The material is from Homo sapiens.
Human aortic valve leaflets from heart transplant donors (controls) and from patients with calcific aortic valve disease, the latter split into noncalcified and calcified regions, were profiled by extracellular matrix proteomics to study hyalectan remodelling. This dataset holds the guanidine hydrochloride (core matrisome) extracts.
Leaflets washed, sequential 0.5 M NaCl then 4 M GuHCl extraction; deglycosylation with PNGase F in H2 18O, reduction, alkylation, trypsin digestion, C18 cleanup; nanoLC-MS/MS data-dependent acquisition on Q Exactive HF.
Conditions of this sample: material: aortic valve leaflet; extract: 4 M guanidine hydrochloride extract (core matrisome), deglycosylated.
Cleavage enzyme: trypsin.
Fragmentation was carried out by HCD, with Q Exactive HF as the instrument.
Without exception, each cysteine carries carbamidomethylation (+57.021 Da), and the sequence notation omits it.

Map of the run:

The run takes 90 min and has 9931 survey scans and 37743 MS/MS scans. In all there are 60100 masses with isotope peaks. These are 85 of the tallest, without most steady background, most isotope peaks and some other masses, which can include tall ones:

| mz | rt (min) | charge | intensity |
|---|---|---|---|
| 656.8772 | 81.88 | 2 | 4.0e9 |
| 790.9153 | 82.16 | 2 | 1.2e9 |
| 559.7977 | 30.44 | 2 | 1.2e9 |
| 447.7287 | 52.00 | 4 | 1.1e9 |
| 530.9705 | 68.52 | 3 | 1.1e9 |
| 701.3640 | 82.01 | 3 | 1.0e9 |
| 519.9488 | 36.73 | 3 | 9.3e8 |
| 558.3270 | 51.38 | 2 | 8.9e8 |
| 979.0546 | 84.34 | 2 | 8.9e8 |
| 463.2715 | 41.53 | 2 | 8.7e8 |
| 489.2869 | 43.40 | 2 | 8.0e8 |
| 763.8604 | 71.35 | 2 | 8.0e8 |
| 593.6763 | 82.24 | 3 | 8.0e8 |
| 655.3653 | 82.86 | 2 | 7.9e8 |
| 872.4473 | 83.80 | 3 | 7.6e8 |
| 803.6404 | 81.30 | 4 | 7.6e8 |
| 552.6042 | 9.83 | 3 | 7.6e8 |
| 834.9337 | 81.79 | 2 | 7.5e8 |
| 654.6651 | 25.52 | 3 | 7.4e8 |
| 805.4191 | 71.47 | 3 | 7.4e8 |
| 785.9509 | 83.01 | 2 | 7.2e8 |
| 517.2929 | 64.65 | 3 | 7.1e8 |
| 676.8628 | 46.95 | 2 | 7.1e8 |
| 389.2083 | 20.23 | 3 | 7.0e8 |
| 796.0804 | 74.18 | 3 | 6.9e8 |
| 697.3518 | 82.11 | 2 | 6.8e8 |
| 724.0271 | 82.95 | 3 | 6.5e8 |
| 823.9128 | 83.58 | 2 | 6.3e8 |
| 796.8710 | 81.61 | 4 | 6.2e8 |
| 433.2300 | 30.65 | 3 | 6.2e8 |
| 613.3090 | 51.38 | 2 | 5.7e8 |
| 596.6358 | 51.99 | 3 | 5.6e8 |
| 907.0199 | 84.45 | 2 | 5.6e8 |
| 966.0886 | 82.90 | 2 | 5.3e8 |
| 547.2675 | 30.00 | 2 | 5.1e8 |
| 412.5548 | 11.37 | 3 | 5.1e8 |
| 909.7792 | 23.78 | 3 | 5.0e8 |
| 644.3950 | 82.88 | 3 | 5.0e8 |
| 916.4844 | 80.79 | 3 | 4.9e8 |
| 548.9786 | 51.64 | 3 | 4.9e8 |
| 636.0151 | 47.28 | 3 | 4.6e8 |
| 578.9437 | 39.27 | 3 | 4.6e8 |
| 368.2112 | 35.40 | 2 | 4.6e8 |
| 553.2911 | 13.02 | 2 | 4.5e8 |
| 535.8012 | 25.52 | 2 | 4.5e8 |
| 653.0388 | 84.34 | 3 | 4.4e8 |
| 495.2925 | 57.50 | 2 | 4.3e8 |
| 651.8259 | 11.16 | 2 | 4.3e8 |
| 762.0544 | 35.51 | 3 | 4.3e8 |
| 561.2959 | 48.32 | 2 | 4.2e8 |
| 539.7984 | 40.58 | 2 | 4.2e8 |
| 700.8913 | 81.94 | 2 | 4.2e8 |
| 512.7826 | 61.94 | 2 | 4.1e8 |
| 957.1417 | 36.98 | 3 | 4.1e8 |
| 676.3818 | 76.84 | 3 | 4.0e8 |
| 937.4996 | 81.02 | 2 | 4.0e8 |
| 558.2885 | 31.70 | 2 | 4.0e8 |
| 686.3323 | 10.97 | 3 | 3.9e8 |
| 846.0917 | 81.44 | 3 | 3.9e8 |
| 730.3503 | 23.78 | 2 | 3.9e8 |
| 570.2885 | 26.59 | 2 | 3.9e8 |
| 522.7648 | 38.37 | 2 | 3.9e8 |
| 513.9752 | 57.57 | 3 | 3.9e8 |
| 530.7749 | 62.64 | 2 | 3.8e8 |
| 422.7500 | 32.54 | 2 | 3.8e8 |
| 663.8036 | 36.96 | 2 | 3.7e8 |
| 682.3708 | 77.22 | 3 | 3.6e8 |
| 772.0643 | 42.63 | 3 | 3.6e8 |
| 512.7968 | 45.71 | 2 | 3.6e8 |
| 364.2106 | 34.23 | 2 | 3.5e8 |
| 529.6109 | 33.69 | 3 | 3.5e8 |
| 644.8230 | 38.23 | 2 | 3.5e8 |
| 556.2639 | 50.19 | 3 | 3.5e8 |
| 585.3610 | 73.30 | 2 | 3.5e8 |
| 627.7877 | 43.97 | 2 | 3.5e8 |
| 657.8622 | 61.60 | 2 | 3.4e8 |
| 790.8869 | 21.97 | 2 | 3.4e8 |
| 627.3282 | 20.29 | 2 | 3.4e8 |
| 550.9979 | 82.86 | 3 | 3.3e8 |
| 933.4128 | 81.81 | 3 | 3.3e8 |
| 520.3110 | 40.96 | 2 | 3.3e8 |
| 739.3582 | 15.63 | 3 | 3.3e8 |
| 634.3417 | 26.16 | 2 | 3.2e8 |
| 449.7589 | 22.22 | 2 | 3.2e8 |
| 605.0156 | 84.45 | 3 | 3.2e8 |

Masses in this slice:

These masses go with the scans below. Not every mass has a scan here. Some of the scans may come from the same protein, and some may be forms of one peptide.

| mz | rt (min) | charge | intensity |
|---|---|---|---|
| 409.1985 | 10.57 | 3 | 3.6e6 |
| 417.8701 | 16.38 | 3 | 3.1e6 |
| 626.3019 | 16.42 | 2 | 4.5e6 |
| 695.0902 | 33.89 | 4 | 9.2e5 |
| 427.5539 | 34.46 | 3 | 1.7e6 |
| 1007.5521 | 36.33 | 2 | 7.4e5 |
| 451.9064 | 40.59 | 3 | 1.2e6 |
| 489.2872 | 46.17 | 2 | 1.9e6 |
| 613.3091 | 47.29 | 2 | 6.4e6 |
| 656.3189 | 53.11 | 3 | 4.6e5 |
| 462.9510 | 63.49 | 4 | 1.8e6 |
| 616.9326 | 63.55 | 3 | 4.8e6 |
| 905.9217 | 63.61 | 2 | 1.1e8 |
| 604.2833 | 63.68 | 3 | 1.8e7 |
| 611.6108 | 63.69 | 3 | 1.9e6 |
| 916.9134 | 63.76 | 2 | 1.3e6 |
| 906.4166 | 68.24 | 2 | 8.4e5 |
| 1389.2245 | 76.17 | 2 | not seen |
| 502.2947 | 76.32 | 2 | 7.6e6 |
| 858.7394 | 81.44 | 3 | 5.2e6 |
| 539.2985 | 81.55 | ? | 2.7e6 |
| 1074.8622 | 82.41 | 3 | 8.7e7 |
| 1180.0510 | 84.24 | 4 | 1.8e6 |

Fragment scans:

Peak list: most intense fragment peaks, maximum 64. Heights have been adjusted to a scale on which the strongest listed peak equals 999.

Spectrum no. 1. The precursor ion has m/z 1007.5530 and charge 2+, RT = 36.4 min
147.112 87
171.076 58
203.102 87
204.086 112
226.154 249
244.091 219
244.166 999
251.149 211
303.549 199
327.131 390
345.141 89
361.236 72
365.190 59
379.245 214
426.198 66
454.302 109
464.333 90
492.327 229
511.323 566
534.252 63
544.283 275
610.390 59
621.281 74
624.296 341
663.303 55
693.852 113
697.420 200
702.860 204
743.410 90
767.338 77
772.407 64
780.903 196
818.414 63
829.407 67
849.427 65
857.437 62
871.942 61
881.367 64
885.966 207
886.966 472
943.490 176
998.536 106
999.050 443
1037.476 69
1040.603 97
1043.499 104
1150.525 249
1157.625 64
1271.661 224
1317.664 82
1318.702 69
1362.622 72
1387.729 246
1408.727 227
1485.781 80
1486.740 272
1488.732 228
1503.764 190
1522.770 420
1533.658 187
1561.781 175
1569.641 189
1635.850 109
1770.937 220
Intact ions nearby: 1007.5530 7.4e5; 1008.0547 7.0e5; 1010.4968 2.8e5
Peak labels:
- 147.112: y1
- 244.166: y2
- 454.302: y4
- 511.323: y5
- 610.390: y6
- 697.420: y7
- 1040.603: y10
- 1770.937: y16
- 885.966: y16(2+)
- 379.245: b3
- 492.327: b4
- 226.154: y2-H2O
- 1387.729: y13-H2O
- 1503.764: y14-NH3
- 361.236: b3-H2O
- 464.333: a4
Peptide matches: {"KLHIN[Deamidated]HNNLTESVGPLPK as its M+2 isotope": "speculative", "KLHINHNN[Deamidated]LTESVGPLPK as its M+2 isotope": "speculative", "KLHINHN[Deamidated]NLTESVGPLPK as its M+2 isotope": "speculative"}
Protein: Lumican (LUM, P51884)

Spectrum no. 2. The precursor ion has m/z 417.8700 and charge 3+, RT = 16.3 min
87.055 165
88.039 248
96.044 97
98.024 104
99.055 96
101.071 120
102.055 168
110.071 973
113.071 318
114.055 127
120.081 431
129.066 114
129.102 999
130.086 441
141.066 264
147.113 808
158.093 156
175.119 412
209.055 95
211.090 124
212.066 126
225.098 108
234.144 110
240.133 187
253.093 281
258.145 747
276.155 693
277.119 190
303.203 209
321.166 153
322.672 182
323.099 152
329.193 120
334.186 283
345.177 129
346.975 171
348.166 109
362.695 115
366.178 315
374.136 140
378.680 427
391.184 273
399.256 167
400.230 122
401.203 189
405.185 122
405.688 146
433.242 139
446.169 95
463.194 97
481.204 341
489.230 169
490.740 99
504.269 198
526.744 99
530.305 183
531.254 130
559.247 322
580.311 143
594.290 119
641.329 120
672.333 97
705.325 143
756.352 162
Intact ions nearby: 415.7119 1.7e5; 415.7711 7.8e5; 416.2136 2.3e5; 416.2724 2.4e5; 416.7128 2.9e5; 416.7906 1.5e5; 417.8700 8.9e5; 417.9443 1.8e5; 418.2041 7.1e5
Peak labels:
- 147.113: y1
- 276.155: y2
- 391.184: y3
- 504.269: y4
- 641.329: y5
- 321.166: y5(2+)
- 756.352: y6
- 378.680: y6(2+)
- 141.066: b1
- 129.102: y1-H2O
- 130.086: y1-NH3
- 258.145: y2-H2O
- 490.740: y8-NH3(2+)
- 113.071: a1
- 366.178: internal-IDH
- 481.204: internal-DHID
- 87.055: immonium N
- 88.039: immonium D
- 101.071: immonium Q
- 102.055: immonium E
- 110.071: immonium H
Peptide matches: {"[Delta:H(2)C(2)]-NNQIDHIDEK": "good"}
Protein: Lumican (LUM, P51884)

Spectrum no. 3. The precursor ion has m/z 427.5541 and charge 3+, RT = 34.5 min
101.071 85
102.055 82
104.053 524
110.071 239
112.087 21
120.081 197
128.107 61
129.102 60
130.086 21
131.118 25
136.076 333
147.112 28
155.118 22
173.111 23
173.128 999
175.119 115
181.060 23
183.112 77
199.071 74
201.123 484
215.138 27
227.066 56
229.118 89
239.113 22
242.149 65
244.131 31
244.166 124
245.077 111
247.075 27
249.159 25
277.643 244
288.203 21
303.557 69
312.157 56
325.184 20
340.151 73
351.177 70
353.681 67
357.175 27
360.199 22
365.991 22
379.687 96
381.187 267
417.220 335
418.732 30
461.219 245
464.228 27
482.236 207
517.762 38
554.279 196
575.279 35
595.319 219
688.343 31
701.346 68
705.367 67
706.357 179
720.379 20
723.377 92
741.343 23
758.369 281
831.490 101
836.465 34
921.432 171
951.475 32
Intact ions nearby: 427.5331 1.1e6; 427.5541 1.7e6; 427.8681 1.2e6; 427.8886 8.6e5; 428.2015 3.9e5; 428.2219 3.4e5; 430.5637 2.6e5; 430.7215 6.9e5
Peak labels:
- 147.112: y1
- 244.131: y2
- 381.187: y3
- 482.236: y4
- 595.319: y5
- 723.377: y6
- 836.465: y7
- 418.732: y7(2+)
- 201.123: b2
- 129.102: y1-H2O
- 130.086: y1-NH3
- 464.228: y4-H2O
- 705.367: y6-H2O
- 706.357: y6-NH3
- 353.681: y6-NH3(2+)
- 183.112: b2-H2O
- 312.157: b3-H2O
- 173.128: a2
- 215.138: internal-LT
- 227.066: internal-ED-H2O
- 229.118: internal-DL
- 239.113: internal-TH
- 242.149: internal-LQ
- 245.077: internal-ED
- 357.175: internal-DLQ
- 101.071: immonium Q
- 102.055: immonium E
- 110.071: immonium H
Peptide matches: {"SLEDLQLTHN[Ammonia-loss]K": "fair"}
Protein: Lumican (LUM, P51884), if the peptide is right

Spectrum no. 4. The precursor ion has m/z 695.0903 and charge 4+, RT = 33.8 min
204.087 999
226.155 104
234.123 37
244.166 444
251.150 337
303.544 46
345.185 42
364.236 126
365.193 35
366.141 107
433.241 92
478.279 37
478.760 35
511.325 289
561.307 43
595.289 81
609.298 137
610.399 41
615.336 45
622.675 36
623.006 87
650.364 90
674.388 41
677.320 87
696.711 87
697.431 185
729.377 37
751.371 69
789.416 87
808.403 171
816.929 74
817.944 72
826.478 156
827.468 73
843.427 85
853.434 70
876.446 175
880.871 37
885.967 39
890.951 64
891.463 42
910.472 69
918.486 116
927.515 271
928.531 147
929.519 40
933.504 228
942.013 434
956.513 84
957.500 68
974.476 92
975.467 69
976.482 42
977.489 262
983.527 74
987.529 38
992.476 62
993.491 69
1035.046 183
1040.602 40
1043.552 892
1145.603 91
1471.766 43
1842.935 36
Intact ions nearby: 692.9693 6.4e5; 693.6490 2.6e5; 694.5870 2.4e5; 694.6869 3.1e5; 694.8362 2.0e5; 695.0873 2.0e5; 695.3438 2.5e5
Peak labels:
- 244.166: y2
- 511.325: y5
- 610.399: y6
- 697.431: y7
- 826.478: y8
- 927.515: y9
- 1040.602: y10
- 816.929: y15(2+)
- 251.150: b2
- 364.236: b3
- 478.279: b4
- 615.336: b5
- 729.377: b6
- 365.193: b6(2+)
- 843.427: b7
- 956.513: b8
- 478.760: b8(2+)
- 226.155: y2-H2O
- 910.472: y9-NH3
- 204.087: HexNAc oxonium
- 366.141: HexHexNAc oxonium
- 942.013: Y0(2+)
- 1043.552: Y1(2+)
Peptide matches: {"LHINHNN[Glycan:HexNAc2Hex3]LTESVGPLPK as its M+2 isotope": "good"}
Protein: Lumican (LUM, P51884)

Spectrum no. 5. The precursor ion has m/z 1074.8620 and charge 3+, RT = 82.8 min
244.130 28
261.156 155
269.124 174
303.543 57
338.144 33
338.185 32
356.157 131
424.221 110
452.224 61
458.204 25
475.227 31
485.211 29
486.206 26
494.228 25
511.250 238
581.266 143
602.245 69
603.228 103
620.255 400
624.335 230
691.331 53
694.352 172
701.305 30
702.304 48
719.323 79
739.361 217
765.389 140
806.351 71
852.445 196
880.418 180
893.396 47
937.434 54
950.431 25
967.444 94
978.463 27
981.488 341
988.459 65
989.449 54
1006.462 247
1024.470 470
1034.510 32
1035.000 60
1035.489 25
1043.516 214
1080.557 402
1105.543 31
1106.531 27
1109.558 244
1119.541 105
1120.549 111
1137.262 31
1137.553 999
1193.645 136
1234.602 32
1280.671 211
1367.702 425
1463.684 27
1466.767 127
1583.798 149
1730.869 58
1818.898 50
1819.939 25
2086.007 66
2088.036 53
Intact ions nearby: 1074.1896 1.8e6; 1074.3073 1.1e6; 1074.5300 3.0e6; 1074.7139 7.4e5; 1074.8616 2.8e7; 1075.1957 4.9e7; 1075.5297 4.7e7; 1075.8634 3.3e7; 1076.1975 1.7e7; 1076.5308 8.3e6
Peak labels:
- 261.156: y2
- 424.221: y3
- 511.250: y4
- 624.335: y5
- 739.361: y6
- 852.445: y7
- 981.488: y8
- 1080.557: y9
- 1193.645: y10
- 1280.671: y11
- 1367.702: y12
- 1466.767: y13
- 338.185: b3
- 452.224: b4
- 581.266: b5
- 694.352: b6
- 765.389: b7
- 880.418: b8
- 967.444: b9
- 1024.470: b10
- 1137.553: b11
- 1234.602: b12
- 1120.549: b22(2+)
- 244.130: y2-NH3
- 494.228: y4-NH3
- 1006.462: b10-H2O
- 1119.541: b11-H2O
- 1109.558: a11
- 269.124: internal-PGN
- 356.157: internal-PGNS
Peptide matches: {"LSHNELADSGIPGNSFN[Deamidated]VSSLVELDLSYNK as its M+2 isotope": "tentative", "LSHNELADSGIPGN[Deamidated]SFNVSSLVELDLSYNK as its M+2 isotope": "tentative"}
Protein: Lumican (LUM, P51884)

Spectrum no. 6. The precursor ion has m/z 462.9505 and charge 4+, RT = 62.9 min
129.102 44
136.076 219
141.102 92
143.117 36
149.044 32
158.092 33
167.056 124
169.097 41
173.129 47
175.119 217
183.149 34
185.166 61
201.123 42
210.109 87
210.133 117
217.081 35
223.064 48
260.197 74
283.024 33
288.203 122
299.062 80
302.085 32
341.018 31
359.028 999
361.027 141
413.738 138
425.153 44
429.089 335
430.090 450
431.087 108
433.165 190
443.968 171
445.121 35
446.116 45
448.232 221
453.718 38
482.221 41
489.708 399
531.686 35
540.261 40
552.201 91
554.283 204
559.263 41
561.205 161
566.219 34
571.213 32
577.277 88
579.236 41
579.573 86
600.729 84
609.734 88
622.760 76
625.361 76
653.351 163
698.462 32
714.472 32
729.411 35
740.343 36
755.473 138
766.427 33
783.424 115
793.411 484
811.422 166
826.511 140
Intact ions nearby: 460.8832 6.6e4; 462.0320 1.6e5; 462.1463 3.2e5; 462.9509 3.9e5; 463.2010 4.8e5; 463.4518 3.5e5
Peak labels:
- 175.119: y1
- 288.203: y2
- 448.232: y3
- 577.277: y4
- 740.343: y5
- 561.205: y8(2+)
- 609.734: y9(2+)
- 201.123: b2
- 158.092: y1-NH3
- 559.263: y4-H2O
- 552.201: y8-H2O(2+)
- 600.729: y9-H2O(2+)
- 173.129: a2
- 136.076: immonium Y
Peptide matches: {"ISETSLPPDMYECLR plus a calcium ion in place of two protons (+37.947 Da), site not determined": "good"}
Protein: Lumican (LUM, P51884)

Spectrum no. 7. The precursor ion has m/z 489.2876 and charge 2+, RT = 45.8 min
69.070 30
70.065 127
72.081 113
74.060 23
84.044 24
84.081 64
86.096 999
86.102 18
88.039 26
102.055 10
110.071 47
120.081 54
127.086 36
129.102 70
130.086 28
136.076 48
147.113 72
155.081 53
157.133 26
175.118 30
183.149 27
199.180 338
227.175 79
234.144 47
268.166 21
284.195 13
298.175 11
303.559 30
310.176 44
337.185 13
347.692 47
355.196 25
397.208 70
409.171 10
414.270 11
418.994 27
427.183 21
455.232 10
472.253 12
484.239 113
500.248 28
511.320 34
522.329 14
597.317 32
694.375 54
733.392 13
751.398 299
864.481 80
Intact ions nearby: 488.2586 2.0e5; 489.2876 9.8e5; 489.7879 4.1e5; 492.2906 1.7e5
Peak labels:
- 147.113: y1
- 234.144: y2
- 397.208: y3
- 484.239: y4
- 597.317: y5
- 694.375: y6
- 347.692: y6(2+)
- 751.398: y7
- 864.481: y8
- 227.175: b2
- 284.195: b3
- 129.102: y1-H2O
- 130.086: y1-NH3
- 733.392: y7-H2O
- 199.180: a2
- 127.086: internal-GP-CO
- 155.081: internal-GP
- 268.166: internal-LGP
- 298.175: internal-PLS
- 355.196: internal-GPLS
- 70.065: immonium P
- 84.081: immonium K-NH3
- 86.096: immonium L/I
- 136.076: immonium Y
Peptide matches: {"ILGPLSYSK": "firm"}
Protein: Lumican (LUM, P51884)

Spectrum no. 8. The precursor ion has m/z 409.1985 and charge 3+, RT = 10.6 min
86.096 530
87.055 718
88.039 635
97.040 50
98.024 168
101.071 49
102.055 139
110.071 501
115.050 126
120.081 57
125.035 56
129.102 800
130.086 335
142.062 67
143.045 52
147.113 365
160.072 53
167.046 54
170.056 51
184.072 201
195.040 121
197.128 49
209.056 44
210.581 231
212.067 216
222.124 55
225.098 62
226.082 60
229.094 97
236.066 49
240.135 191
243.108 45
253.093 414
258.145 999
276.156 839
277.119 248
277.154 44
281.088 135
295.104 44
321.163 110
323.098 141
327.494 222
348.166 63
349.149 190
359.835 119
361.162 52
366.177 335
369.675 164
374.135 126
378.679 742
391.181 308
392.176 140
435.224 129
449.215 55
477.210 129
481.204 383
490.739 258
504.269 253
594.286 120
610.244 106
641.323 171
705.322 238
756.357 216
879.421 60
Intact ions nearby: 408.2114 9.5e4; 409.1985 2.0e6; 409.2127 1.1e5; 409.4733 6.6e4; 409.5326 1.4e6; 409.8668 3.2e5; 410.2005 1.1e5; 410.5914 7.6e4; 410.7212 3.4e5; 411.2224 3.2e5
Against scan 2, this peptide measures about 26.01 Da lighter. Recurring here: that scan's y1, y2, y3, y4, y5, y5(2+), y6 and y6(2+).
Peak labels:
- 147.113: y1
- 276.156: y2
- 391.181: y3
- 504.269: y4
- 641.323: y5
- 321.163: y5(2+)
- 756.357: y6
- 378.679: y6(2+)
- 435.224: y7(2+)
- 229.094: b2
- 129.102: y1-H2O
- 130.086: y1-NH3
- 258.145: y2-H2O
- 369.675: y6-H2O(2+)
- 490.739: y8-NH3(2+)
- 212.067: b2-NH3
- 87.055: a1
- 225.098: internal-DH-CO
- 243.108: internal-NQ
- 253.093: internal-DH
- 366.177: internal-IDH
- 481.204: internal-DHID
- 86.096: immonium L/I
- 88.039: immonium D
- 101.071: immonium Q
- 102.055: immonium E
- 110.071: immonium H
Peptide matches: {"NNQIDHIDEK": "firm"}
Protein: Lumican (LUM, P51884)

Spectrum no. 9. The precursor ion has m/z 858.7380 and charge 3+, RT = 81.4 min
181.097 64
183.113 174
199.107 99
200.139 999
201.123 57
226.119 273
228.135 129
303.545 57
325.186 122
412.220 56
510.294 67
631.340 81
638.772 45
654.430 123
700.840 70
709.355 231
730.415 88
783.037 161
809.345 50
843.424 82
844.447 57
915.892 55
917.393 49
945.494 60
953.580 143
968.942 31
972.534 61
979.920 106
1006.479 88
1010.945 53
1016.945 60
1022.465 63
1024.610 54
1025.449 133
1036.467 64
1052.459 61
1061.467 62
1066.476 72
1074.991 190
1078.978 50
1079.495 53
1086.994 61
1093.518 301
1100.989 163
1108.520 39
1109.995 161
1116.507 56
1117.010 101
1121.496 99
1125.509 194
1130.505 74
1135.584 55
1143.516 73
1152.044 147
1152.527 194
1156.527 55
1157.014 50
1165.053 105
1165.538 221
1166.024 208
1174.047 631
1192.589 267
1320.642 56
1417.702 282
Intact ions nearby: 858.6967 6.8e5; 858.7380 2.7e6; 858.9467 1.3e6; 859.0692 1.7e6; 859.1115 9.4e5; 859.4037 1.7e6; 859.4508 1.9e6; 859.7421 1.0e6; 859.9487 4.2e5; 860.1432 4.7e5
Peak labels:
- 631.340: y5
- 730.415: y6
- 972.534: y8
- 1135.584: y9
- 1025.449: y16(2+)
- 1074.991: y17(2+)
- 1125.509: y18(2+)
- 1174.047: y19(2+)
- 228.135: b2
- 325.186: b3
- 1016.945: y16-NH3(2+)
- 1066.476: y17-NH3(2+)
- 1116.507: y18-H2O(2+)
- 1117.010: y18-NH3(2+)
- 1165.053: y19-H2O(2+)
- 1165.538: y19-NH3(2+)
- 200.139: a2
- 181.097: internal-PT-H2O
- 183.113: internal-TV-H2O
- 199.107: internal-PT
- 201.123: internal-TV
- 412.220: internal-PTVN
Peptide matches: {"NIPTVNENLENYYLEVNQLEK + a calcium ion in place of two protons (+37.947 Da) (site open)": "tentative"}
Protein: Lumican (LUM, P51884), if the peptide is right

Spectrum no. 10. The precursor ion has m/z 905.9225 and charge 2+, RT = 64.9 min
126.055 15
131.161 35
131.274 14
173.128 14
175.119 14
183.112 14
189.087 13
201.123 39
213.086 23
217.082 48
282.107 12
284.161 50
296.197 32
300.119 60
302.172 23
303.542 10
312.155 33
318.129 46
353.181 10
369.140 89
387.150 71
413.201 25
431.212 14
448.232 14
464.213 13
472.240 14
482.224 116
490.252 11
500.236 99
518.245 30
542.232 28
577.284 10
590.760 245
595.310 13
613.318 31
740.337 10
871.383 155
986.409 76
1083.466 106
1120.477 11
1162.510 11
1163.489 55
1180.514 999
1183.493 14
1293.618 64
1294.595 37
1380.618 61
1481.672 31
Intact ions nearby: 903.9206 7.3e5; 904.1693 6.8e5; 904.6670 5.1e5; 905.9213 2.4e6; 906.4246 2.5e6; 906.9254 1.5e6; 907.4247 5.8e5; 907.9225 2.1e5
Against scan 6, this peptide measures about 37.94 Da lighter. The peaks in common include scan 6's b2, y1, y3, y4 and y5. Moved by the same mass, divided by the ion's charge: that scan's y8(2+) to 542.232, y9(2+) to 590.760.
Peak labels:
- 175.119: y1
- 448.232: y3
- 577.284: y4
- 740.337: y5
- 871.383: y6
- 986.409: y7
- 1083.466: y8
- 542.232: y8(2+)
- 1180.514: y9
- 590.760: y9(2+)
- 1380.618: y11
- 1481.672: y12
- 201.123: b2
- 431.212: b4
- 518.245: b5
- 1162.510: y9-H2O
- 1163.489: y9-NH3
- 183.112: b2-H2O
- 312.155: b3-H2O
- 413.201: b4-H2O
- 500.236: b5-H2O
- 613.318: b6-H2O
- 173.128: a2
- 302.172: a3
- 490.252: a5
- 189.087: internal-TS
- 213.086: internal-PD
- 217.082: internal-SE
- 300.119: internal-SET-H2O
- 318.129: internal-SET
Peptide matches: {"ISETSLPPDMYECLR": "firm"}
Protein: Lumican (LUM, P51884)

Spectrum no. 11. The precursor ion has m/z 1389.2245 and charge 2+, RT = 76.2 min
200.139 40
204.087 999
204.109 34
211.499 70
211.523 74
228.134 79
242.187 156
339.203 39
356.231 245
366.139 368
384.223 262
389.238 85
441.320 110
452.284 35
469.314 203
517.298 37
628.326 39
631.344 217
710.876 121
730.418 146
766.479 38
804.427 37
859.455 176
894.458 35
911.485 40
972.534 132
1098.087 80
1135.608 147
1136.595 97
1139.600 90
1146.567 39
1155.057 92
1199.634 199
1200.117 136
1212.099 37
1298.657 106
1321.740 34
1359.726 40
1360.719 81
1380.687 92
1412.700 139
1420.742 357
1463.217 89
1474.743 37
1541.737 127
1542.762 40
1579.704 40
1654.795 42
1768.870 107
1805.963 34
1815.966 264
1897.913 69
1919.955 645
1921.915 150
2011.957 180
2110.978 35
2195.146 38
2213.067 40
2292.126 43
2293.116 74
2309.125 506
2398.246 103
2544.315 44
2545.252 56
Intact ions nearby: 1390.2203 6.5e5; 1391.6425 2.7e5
Peak labels:
- 389.238: y3
- 517.298: y4
- 631.344: y5
- 730.418: y6
- 859.455: y7
- 972.534: y8
- 1135.608: y9
- 1298.657: y10
- 1412.700: y11
- 1541.737: y12
- 1768.870: y14
- 1897.913: y15
- 2011.957: y16
- 2309.125: y19
- 1155.057: y19(2+)
- 242.187: b2
- 356.231: b3
- 469.314: b4
- 766.479: b7
- 2292.126: y19-NH3
- 1146.567: y19-NH3(2+)
- 339.203: b3-NH3
- 452.284: b4-NH3
- 894.458: b15-H2O(2+)
- 441.320: a4
- 1380.687: p-NH3(2+)
- 2293.116: y19-NH3+i
Peptide matches: {"LKNIPTVNENLENYYLEVNQLEK": "firm"}
Protein: Lumican (LUM, P51884)

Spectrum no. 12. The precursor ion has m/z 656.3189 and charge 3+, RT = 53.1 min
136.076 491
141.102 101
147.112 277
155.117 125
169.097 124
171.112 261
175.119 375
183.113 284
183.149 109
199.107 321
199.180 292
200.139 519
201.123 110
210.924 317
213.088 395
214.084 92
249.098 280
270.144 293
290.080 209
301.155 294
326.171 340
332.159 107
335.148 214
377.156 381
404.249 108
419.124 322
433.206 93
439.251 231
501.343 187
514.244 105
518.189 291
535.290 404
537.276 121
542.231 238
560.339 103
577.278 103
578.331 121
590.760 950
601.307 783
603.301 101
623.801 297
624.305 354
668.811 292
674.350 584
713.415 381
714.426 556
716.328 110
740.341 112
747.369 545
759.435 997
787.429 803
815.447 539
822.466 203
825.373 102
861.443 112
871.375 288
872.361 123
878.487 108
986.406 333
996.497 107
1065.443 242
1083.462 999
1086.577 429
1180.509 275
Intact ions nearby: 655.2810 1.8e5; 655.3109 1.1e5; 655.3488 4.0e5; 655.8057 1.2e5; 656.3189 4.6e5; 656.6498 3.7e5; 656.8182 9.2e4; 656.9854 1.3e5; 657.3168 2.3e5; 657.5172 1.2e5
Against scan 10, the neutral mass is about 156.10 Da heavier. Recurring here: scan 10's y4, y5, y6, y7, y8, y8(2+), y9 and y9(2+). Shifted by that mass: that scan's b5 to 674.350 (b6 here).
Peak labels:
- 175.119: y1
- 577.278: y4
- 740.341: y5
- 871.375: y6
- 986.406: y7
- 1083.462: y8
- 542.231: y8(2+)
- 1180.509: y9
- 590.760: y9(2+)
- 674.350: b6
- 787.429: b7
- 1065.443: y8-H2O
- 759.435: a7
- 136.076: immonium Y
Peptide matches: {"RISETSLPPDMYECLR": "firm"}
Protein: Lumican (LUM, P51884)

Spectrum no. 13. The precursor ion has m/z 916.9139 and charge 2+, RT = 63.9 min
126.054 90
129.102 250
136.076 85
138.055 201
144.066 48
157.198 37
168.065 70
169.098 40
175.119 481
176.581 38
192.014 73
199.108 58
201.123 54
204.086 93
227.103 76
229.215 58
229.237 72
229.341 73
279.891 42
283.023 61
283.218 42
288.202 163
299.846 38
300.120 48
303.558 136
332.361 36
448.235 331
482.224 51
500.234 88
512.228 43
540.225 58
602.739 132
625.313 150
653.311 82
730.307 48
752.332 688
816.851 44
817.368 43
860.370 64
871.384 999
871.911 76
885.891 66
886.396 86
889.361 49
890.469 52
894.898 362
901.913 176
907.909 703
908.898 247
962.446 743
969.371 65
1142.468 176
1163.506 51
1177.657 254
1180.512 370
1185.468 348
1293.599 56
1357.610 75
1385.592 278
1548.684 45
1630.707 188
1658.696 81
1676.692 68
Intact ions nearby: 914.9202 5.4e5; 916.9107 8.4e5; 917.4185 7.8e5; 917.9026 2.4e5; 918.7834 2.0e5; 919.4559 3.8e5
Relative to scan 10, the neutral mass is about 21.98 Da heavier. Shared peaks include that scan's b2, y1, y3, y6 and y9. Moved by the same mass: scan 10's b5 to 540.225.
Peak labels:
- 175.119: y1
- 288.202: y2
- 448.235: y3
- 871.384: y6
- 1180.512: y9
- 1293.599: y10
- 816.851: y13(2+)
- 860.370: y14(2+)
- 201.123: b2
- 540.225: b5
- 653.311: b6
- 962.446: b9
- 1385.592: b12
- 1658.696: b14
- 969.371: y7-NH3
- 625.313: a6
- 1630.707: a14
- 907.909: p-H2O(2+)
- 136.076: immonium Y
Peptide matches: {"ISETSLPPDMYECLR and a sodium ion in place of a proton (+21.982 Da), position not fixed by the fragments": "good"}
Protein: Lumican (LUM, P51884)

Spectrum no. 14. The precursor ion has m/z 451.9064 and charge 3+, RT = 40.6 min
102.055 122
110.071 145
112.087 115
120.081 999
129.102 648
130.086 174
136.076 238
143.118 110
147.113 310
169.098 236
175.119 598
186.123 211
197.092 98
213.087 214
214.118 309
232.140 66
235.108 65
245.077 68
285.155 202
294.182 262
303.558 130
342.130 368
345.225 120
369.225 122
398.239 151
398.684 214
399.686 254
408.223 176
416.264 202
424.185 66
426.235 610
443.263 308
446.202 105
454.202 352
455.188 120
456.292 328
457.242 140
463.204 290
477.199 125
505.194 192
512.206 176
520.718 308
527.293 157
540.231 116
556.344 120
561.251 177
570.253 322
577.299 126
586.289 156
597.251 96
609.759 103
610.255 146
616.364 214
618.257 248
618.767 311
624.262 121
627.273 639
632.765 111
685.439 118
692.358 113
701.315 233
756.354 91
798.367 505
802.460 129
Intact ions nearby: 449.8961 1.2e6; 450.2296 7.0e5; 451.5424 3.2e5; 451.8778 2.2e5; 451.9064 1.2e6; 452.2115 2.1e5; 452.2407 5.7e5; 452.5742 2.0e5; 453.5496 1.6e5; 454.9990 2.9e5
Peak labels:
- 147.113: y1
- 294.182: y2
- 457.242: y3
- 586.289: y4
- 701.315: y5
- 798.367: y6
- 399.686: y6(2+)
- 443.263: b4
- 556.344: b5
- 129.102: y1-H2O
- 130.086: y1-NH3
- 426.235: b4-NH3
- 342.130: internal-PDE
- 505.194: internal-PDEY
- 102.055: immonium E
- 120.081: immonium F
- 136.076: immonium Y
Peptide matches: {"KISNIPDEYFK": "firm"}
Protein: Lumican (LUM, P51884)

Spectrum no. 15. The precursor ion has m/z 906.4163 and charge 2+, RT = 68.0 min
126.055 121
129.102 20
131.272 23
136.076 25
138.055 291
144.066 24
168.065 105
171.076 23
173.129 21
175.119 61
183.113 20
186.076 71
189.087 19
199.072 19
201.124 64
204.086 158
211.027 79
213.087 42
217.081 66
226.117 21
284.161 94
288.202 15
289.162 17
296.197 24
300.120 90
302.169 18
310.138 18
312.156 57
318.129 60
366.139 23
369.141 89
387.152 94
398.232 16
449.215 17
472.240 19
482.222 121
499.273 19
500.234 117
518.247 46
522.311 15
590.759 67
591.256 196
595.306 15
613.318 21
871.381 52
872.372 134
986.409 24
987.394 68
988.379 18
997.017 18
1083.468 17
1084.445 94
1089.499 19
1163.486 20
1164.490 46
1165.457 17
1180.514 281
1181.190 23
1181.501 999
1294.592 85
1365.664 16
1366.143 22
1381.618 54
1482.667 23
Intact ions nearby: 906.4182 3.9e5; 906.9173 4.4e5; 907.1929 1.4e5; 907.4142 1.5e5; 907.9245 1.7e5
Peak labels: none made
Peptide matches: not identified

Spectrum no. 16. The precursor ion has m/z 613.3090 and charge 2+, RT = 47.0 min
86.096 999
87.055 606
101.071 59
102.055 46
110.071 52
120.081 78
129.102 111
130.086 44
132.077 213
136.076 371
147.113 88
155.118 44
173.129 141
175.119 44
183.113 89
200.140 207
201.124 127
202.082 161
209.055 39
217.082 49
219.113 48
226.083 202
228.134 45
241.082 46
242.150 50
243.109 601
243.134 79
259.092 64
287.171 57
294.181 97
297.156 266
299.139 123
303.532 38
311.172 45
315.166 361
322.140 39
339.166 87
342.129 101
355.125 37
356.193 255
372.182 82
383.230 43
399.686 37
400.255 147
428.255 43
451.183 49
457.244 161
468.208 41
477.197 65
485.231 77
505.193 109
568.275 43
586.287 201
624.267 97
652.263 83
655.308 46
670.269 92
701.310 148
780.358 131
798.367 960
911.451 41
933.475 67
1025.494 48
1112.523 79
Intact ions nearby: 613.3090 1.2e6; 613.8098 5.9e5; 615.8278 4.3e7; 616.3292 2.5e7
Compared with scan 14, this peptide measures about 128.09 Da lighter. Shared peaks include scan 14's y1, y2, y3, y4, y5, y6 and y6(2+). Moved by the same mass: that scan's b4 to 315.166 (b3 here), b5 to 428.255 (b4 here).
Peak labels:
- 147.113: y1
- 294.181: y2
- 457.244: y3
- 586.287: y4
- 701.310: y5
- 798.367: y6
- 399.686: y6(2+)
- 911.451: y7
- 1025.494: y8
- 1112.523: y9
- 201.124: b2
- 315.166: b3
- 428.255: b4
- 129.102: y1-H2O
- 130.086: y1-NH3
- 568.275: y4-H2O
- 780.358: y6-H2O
- 183.113: b2-H2O
- 297.156: b3-H2O
- 173.129: a2
- 287.171: a3
- 400.255: a4
- 200.140: internal-NI-CO
- 202.082: internal-SN
- 228.134: internal-NI
- 342.129: internal-PDE
- 505.193: internal-PDEY
- 652.263: internal-PDEYF
- 86.096: immonium L/I
- 87.055: immonium N
- 102.055: immonium E
- 120.081: immonium F
- 136.076: immonium Y
Peptide matches: {"ISNIPDEYFK": "firm"}
Protein: Lumican (LUM, P51884)

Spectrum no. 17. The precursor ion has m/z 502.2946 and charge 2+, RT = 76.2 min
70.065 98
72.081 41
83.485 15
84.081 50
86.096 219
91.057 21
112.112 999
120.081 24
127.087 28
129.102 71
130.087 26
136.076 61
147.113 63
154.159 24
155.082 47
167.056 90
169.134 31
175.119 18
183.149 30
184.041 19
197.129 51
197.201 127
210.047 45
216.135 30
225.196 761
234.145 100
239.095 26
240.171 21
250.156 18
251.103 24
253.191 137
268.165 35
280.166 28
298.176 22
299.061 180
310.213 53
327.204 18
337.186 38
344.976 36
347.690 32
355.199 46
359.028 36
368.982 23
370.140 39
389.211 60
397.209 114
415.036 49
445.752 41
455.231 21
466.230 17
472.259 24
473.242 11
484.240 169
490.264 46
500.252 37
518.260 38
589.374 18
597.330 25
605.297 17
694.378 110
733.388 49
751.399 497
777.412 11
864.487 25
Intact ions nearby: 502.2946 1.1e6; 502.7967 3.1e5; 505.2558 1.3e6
Relative to scan 7, this peptide measures about 26.01 Da heavier. Shared peaks include that scan's y2, y3, y4, y5, y6, y6(2+), y7 and y8. Shifted by that mass: that scan's b2 to 253.191, b3 to 310.213.
Peak labels:
- 147.113: y1
- 234.145: y2
- 397.209: y3
- 484.240: y4
- 597.330: y5
- 694.378: y6
- 347.690: y6(2+)
- 751.399: y7
- 864.487: y8
- 253.191: b2
- 310.213: b3
- 129.102: y1-H2O
- 130.087: y1-NH3
- 216.135: y2-H2O
- 466.230: y4-H2O
- 733.388: y7-H2O
- 589.374: b6-H2O
- 112.112: a1
- 225.196: a2
- 127.087: internal-GP-CO
- 155.082: internal-GP
- 251.103: internal-SY
- 268.165: internal-LGP
- 280.166: internal-PLS-H2O
- 298.176: internal-PLS
- 355.199: internal-GPLS
- 70.065: immonium P
- 84.081: immonium K-NH3
- 86.096: immonium L/I
- 136.076: immonium Y
Peptide matches: {"[Delta:H(2)C(2)]-ILGPLSYSK": "good"}
Protein: Lumican (LUM, P51884)

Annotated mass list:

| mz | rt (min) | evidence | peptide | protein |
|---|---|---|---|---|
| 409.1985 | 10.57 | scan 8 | NNQIDHIDEK | LUM |
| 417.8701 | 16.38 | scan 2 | [Delta:H(2)C(2)]-NNQIDHIDEK | LUM |
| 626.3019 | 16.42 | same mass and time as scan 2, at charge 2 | [Delta:H(2)C(2)]-NNQIDHIDEK | LUM |
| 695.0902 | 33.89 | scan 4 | LHINHNN[Glycan:HexNAc2Hex3]LTESVGPLPK as its M+2 isotope | LUM |
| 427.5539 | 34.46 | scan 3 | SLEDLQLTHN[Ammonia-loss]K (uncertain) | LUM, if the peptide is right |
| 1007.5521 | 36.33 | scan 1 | KLHIN[Deamidated]HNNLTESVGPLPK as its M+2 isotope (uncertain) | LUM |
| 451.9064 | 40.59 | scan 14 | KISNIPDEYFK | LUM |
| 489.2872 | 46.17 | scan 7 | ILGPLSYSK | LUM |
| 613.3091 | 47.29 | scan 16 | ISNIPDEYFK | LUM |
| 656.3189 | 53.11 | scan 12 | RISETSLPPDMYECLR | LUM |
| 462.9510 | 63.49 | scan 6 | ISETSLPPDMYECLR with a calcium ion in place of two protons (+37.947 Da) (unlocalised) | LUM |
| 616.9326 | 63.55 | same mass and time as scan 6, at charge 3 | ISETSLPPDMYECLR plus a calcium ion in place of two protons (+37.947 Da), site not determined | LUM |
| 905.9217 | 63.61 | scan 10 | ISETSLPPDMYECLR | LUM |
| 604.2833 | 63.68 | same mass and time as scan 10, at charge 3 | ISETSLPPDMYECLR | LUM |
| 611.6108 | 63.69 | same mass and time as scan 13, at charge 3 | ISETSLPPDMYECLR with a sodium ion in place of a proton (+21.982 Da); the site is not settled | LUM |
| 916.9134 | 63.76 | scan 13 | ISETSLPPDMYECLR and a sodium ion in place of a proton (+21.982 Da), position not fixed by the fragments | LUM |
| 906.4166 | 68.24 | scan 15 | unknown | - |
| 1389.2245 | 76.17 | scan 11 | LKNIPTVNENLENYYLEVNQLEK | LUM |
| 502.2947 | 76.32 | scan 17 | [Delta:H(2)C(2)]-ILGPLSYSK | LUM |
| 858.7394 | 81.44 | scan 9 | NIPTVNENLENYYLEVNQLEK with a calcium ion in place of two protons (+37.947 Da); the site is not settled (only a guess) | LUM, if the peptide is right |
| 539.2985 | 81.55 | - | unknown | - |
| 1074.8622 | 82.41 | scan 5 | LSHNELADSGIPGNSFN[Deamidated]VSSLVELDLSYNK as its M+2 isotope (uncertain) | LUM |
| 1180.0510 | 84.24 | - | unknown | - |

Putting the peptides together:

- Scans 1, 2, 4, 5, 6, 7, 8, 10, 11, 12, 13, 14, 16 and 17: 10 peptides of Lumican (LUM, P51884). These scans cover residues 75-84, 120-137, 216-226, 236-288, 297-305 and 315-330 of its 338 residues. Scans 3 and 9 may belong here too.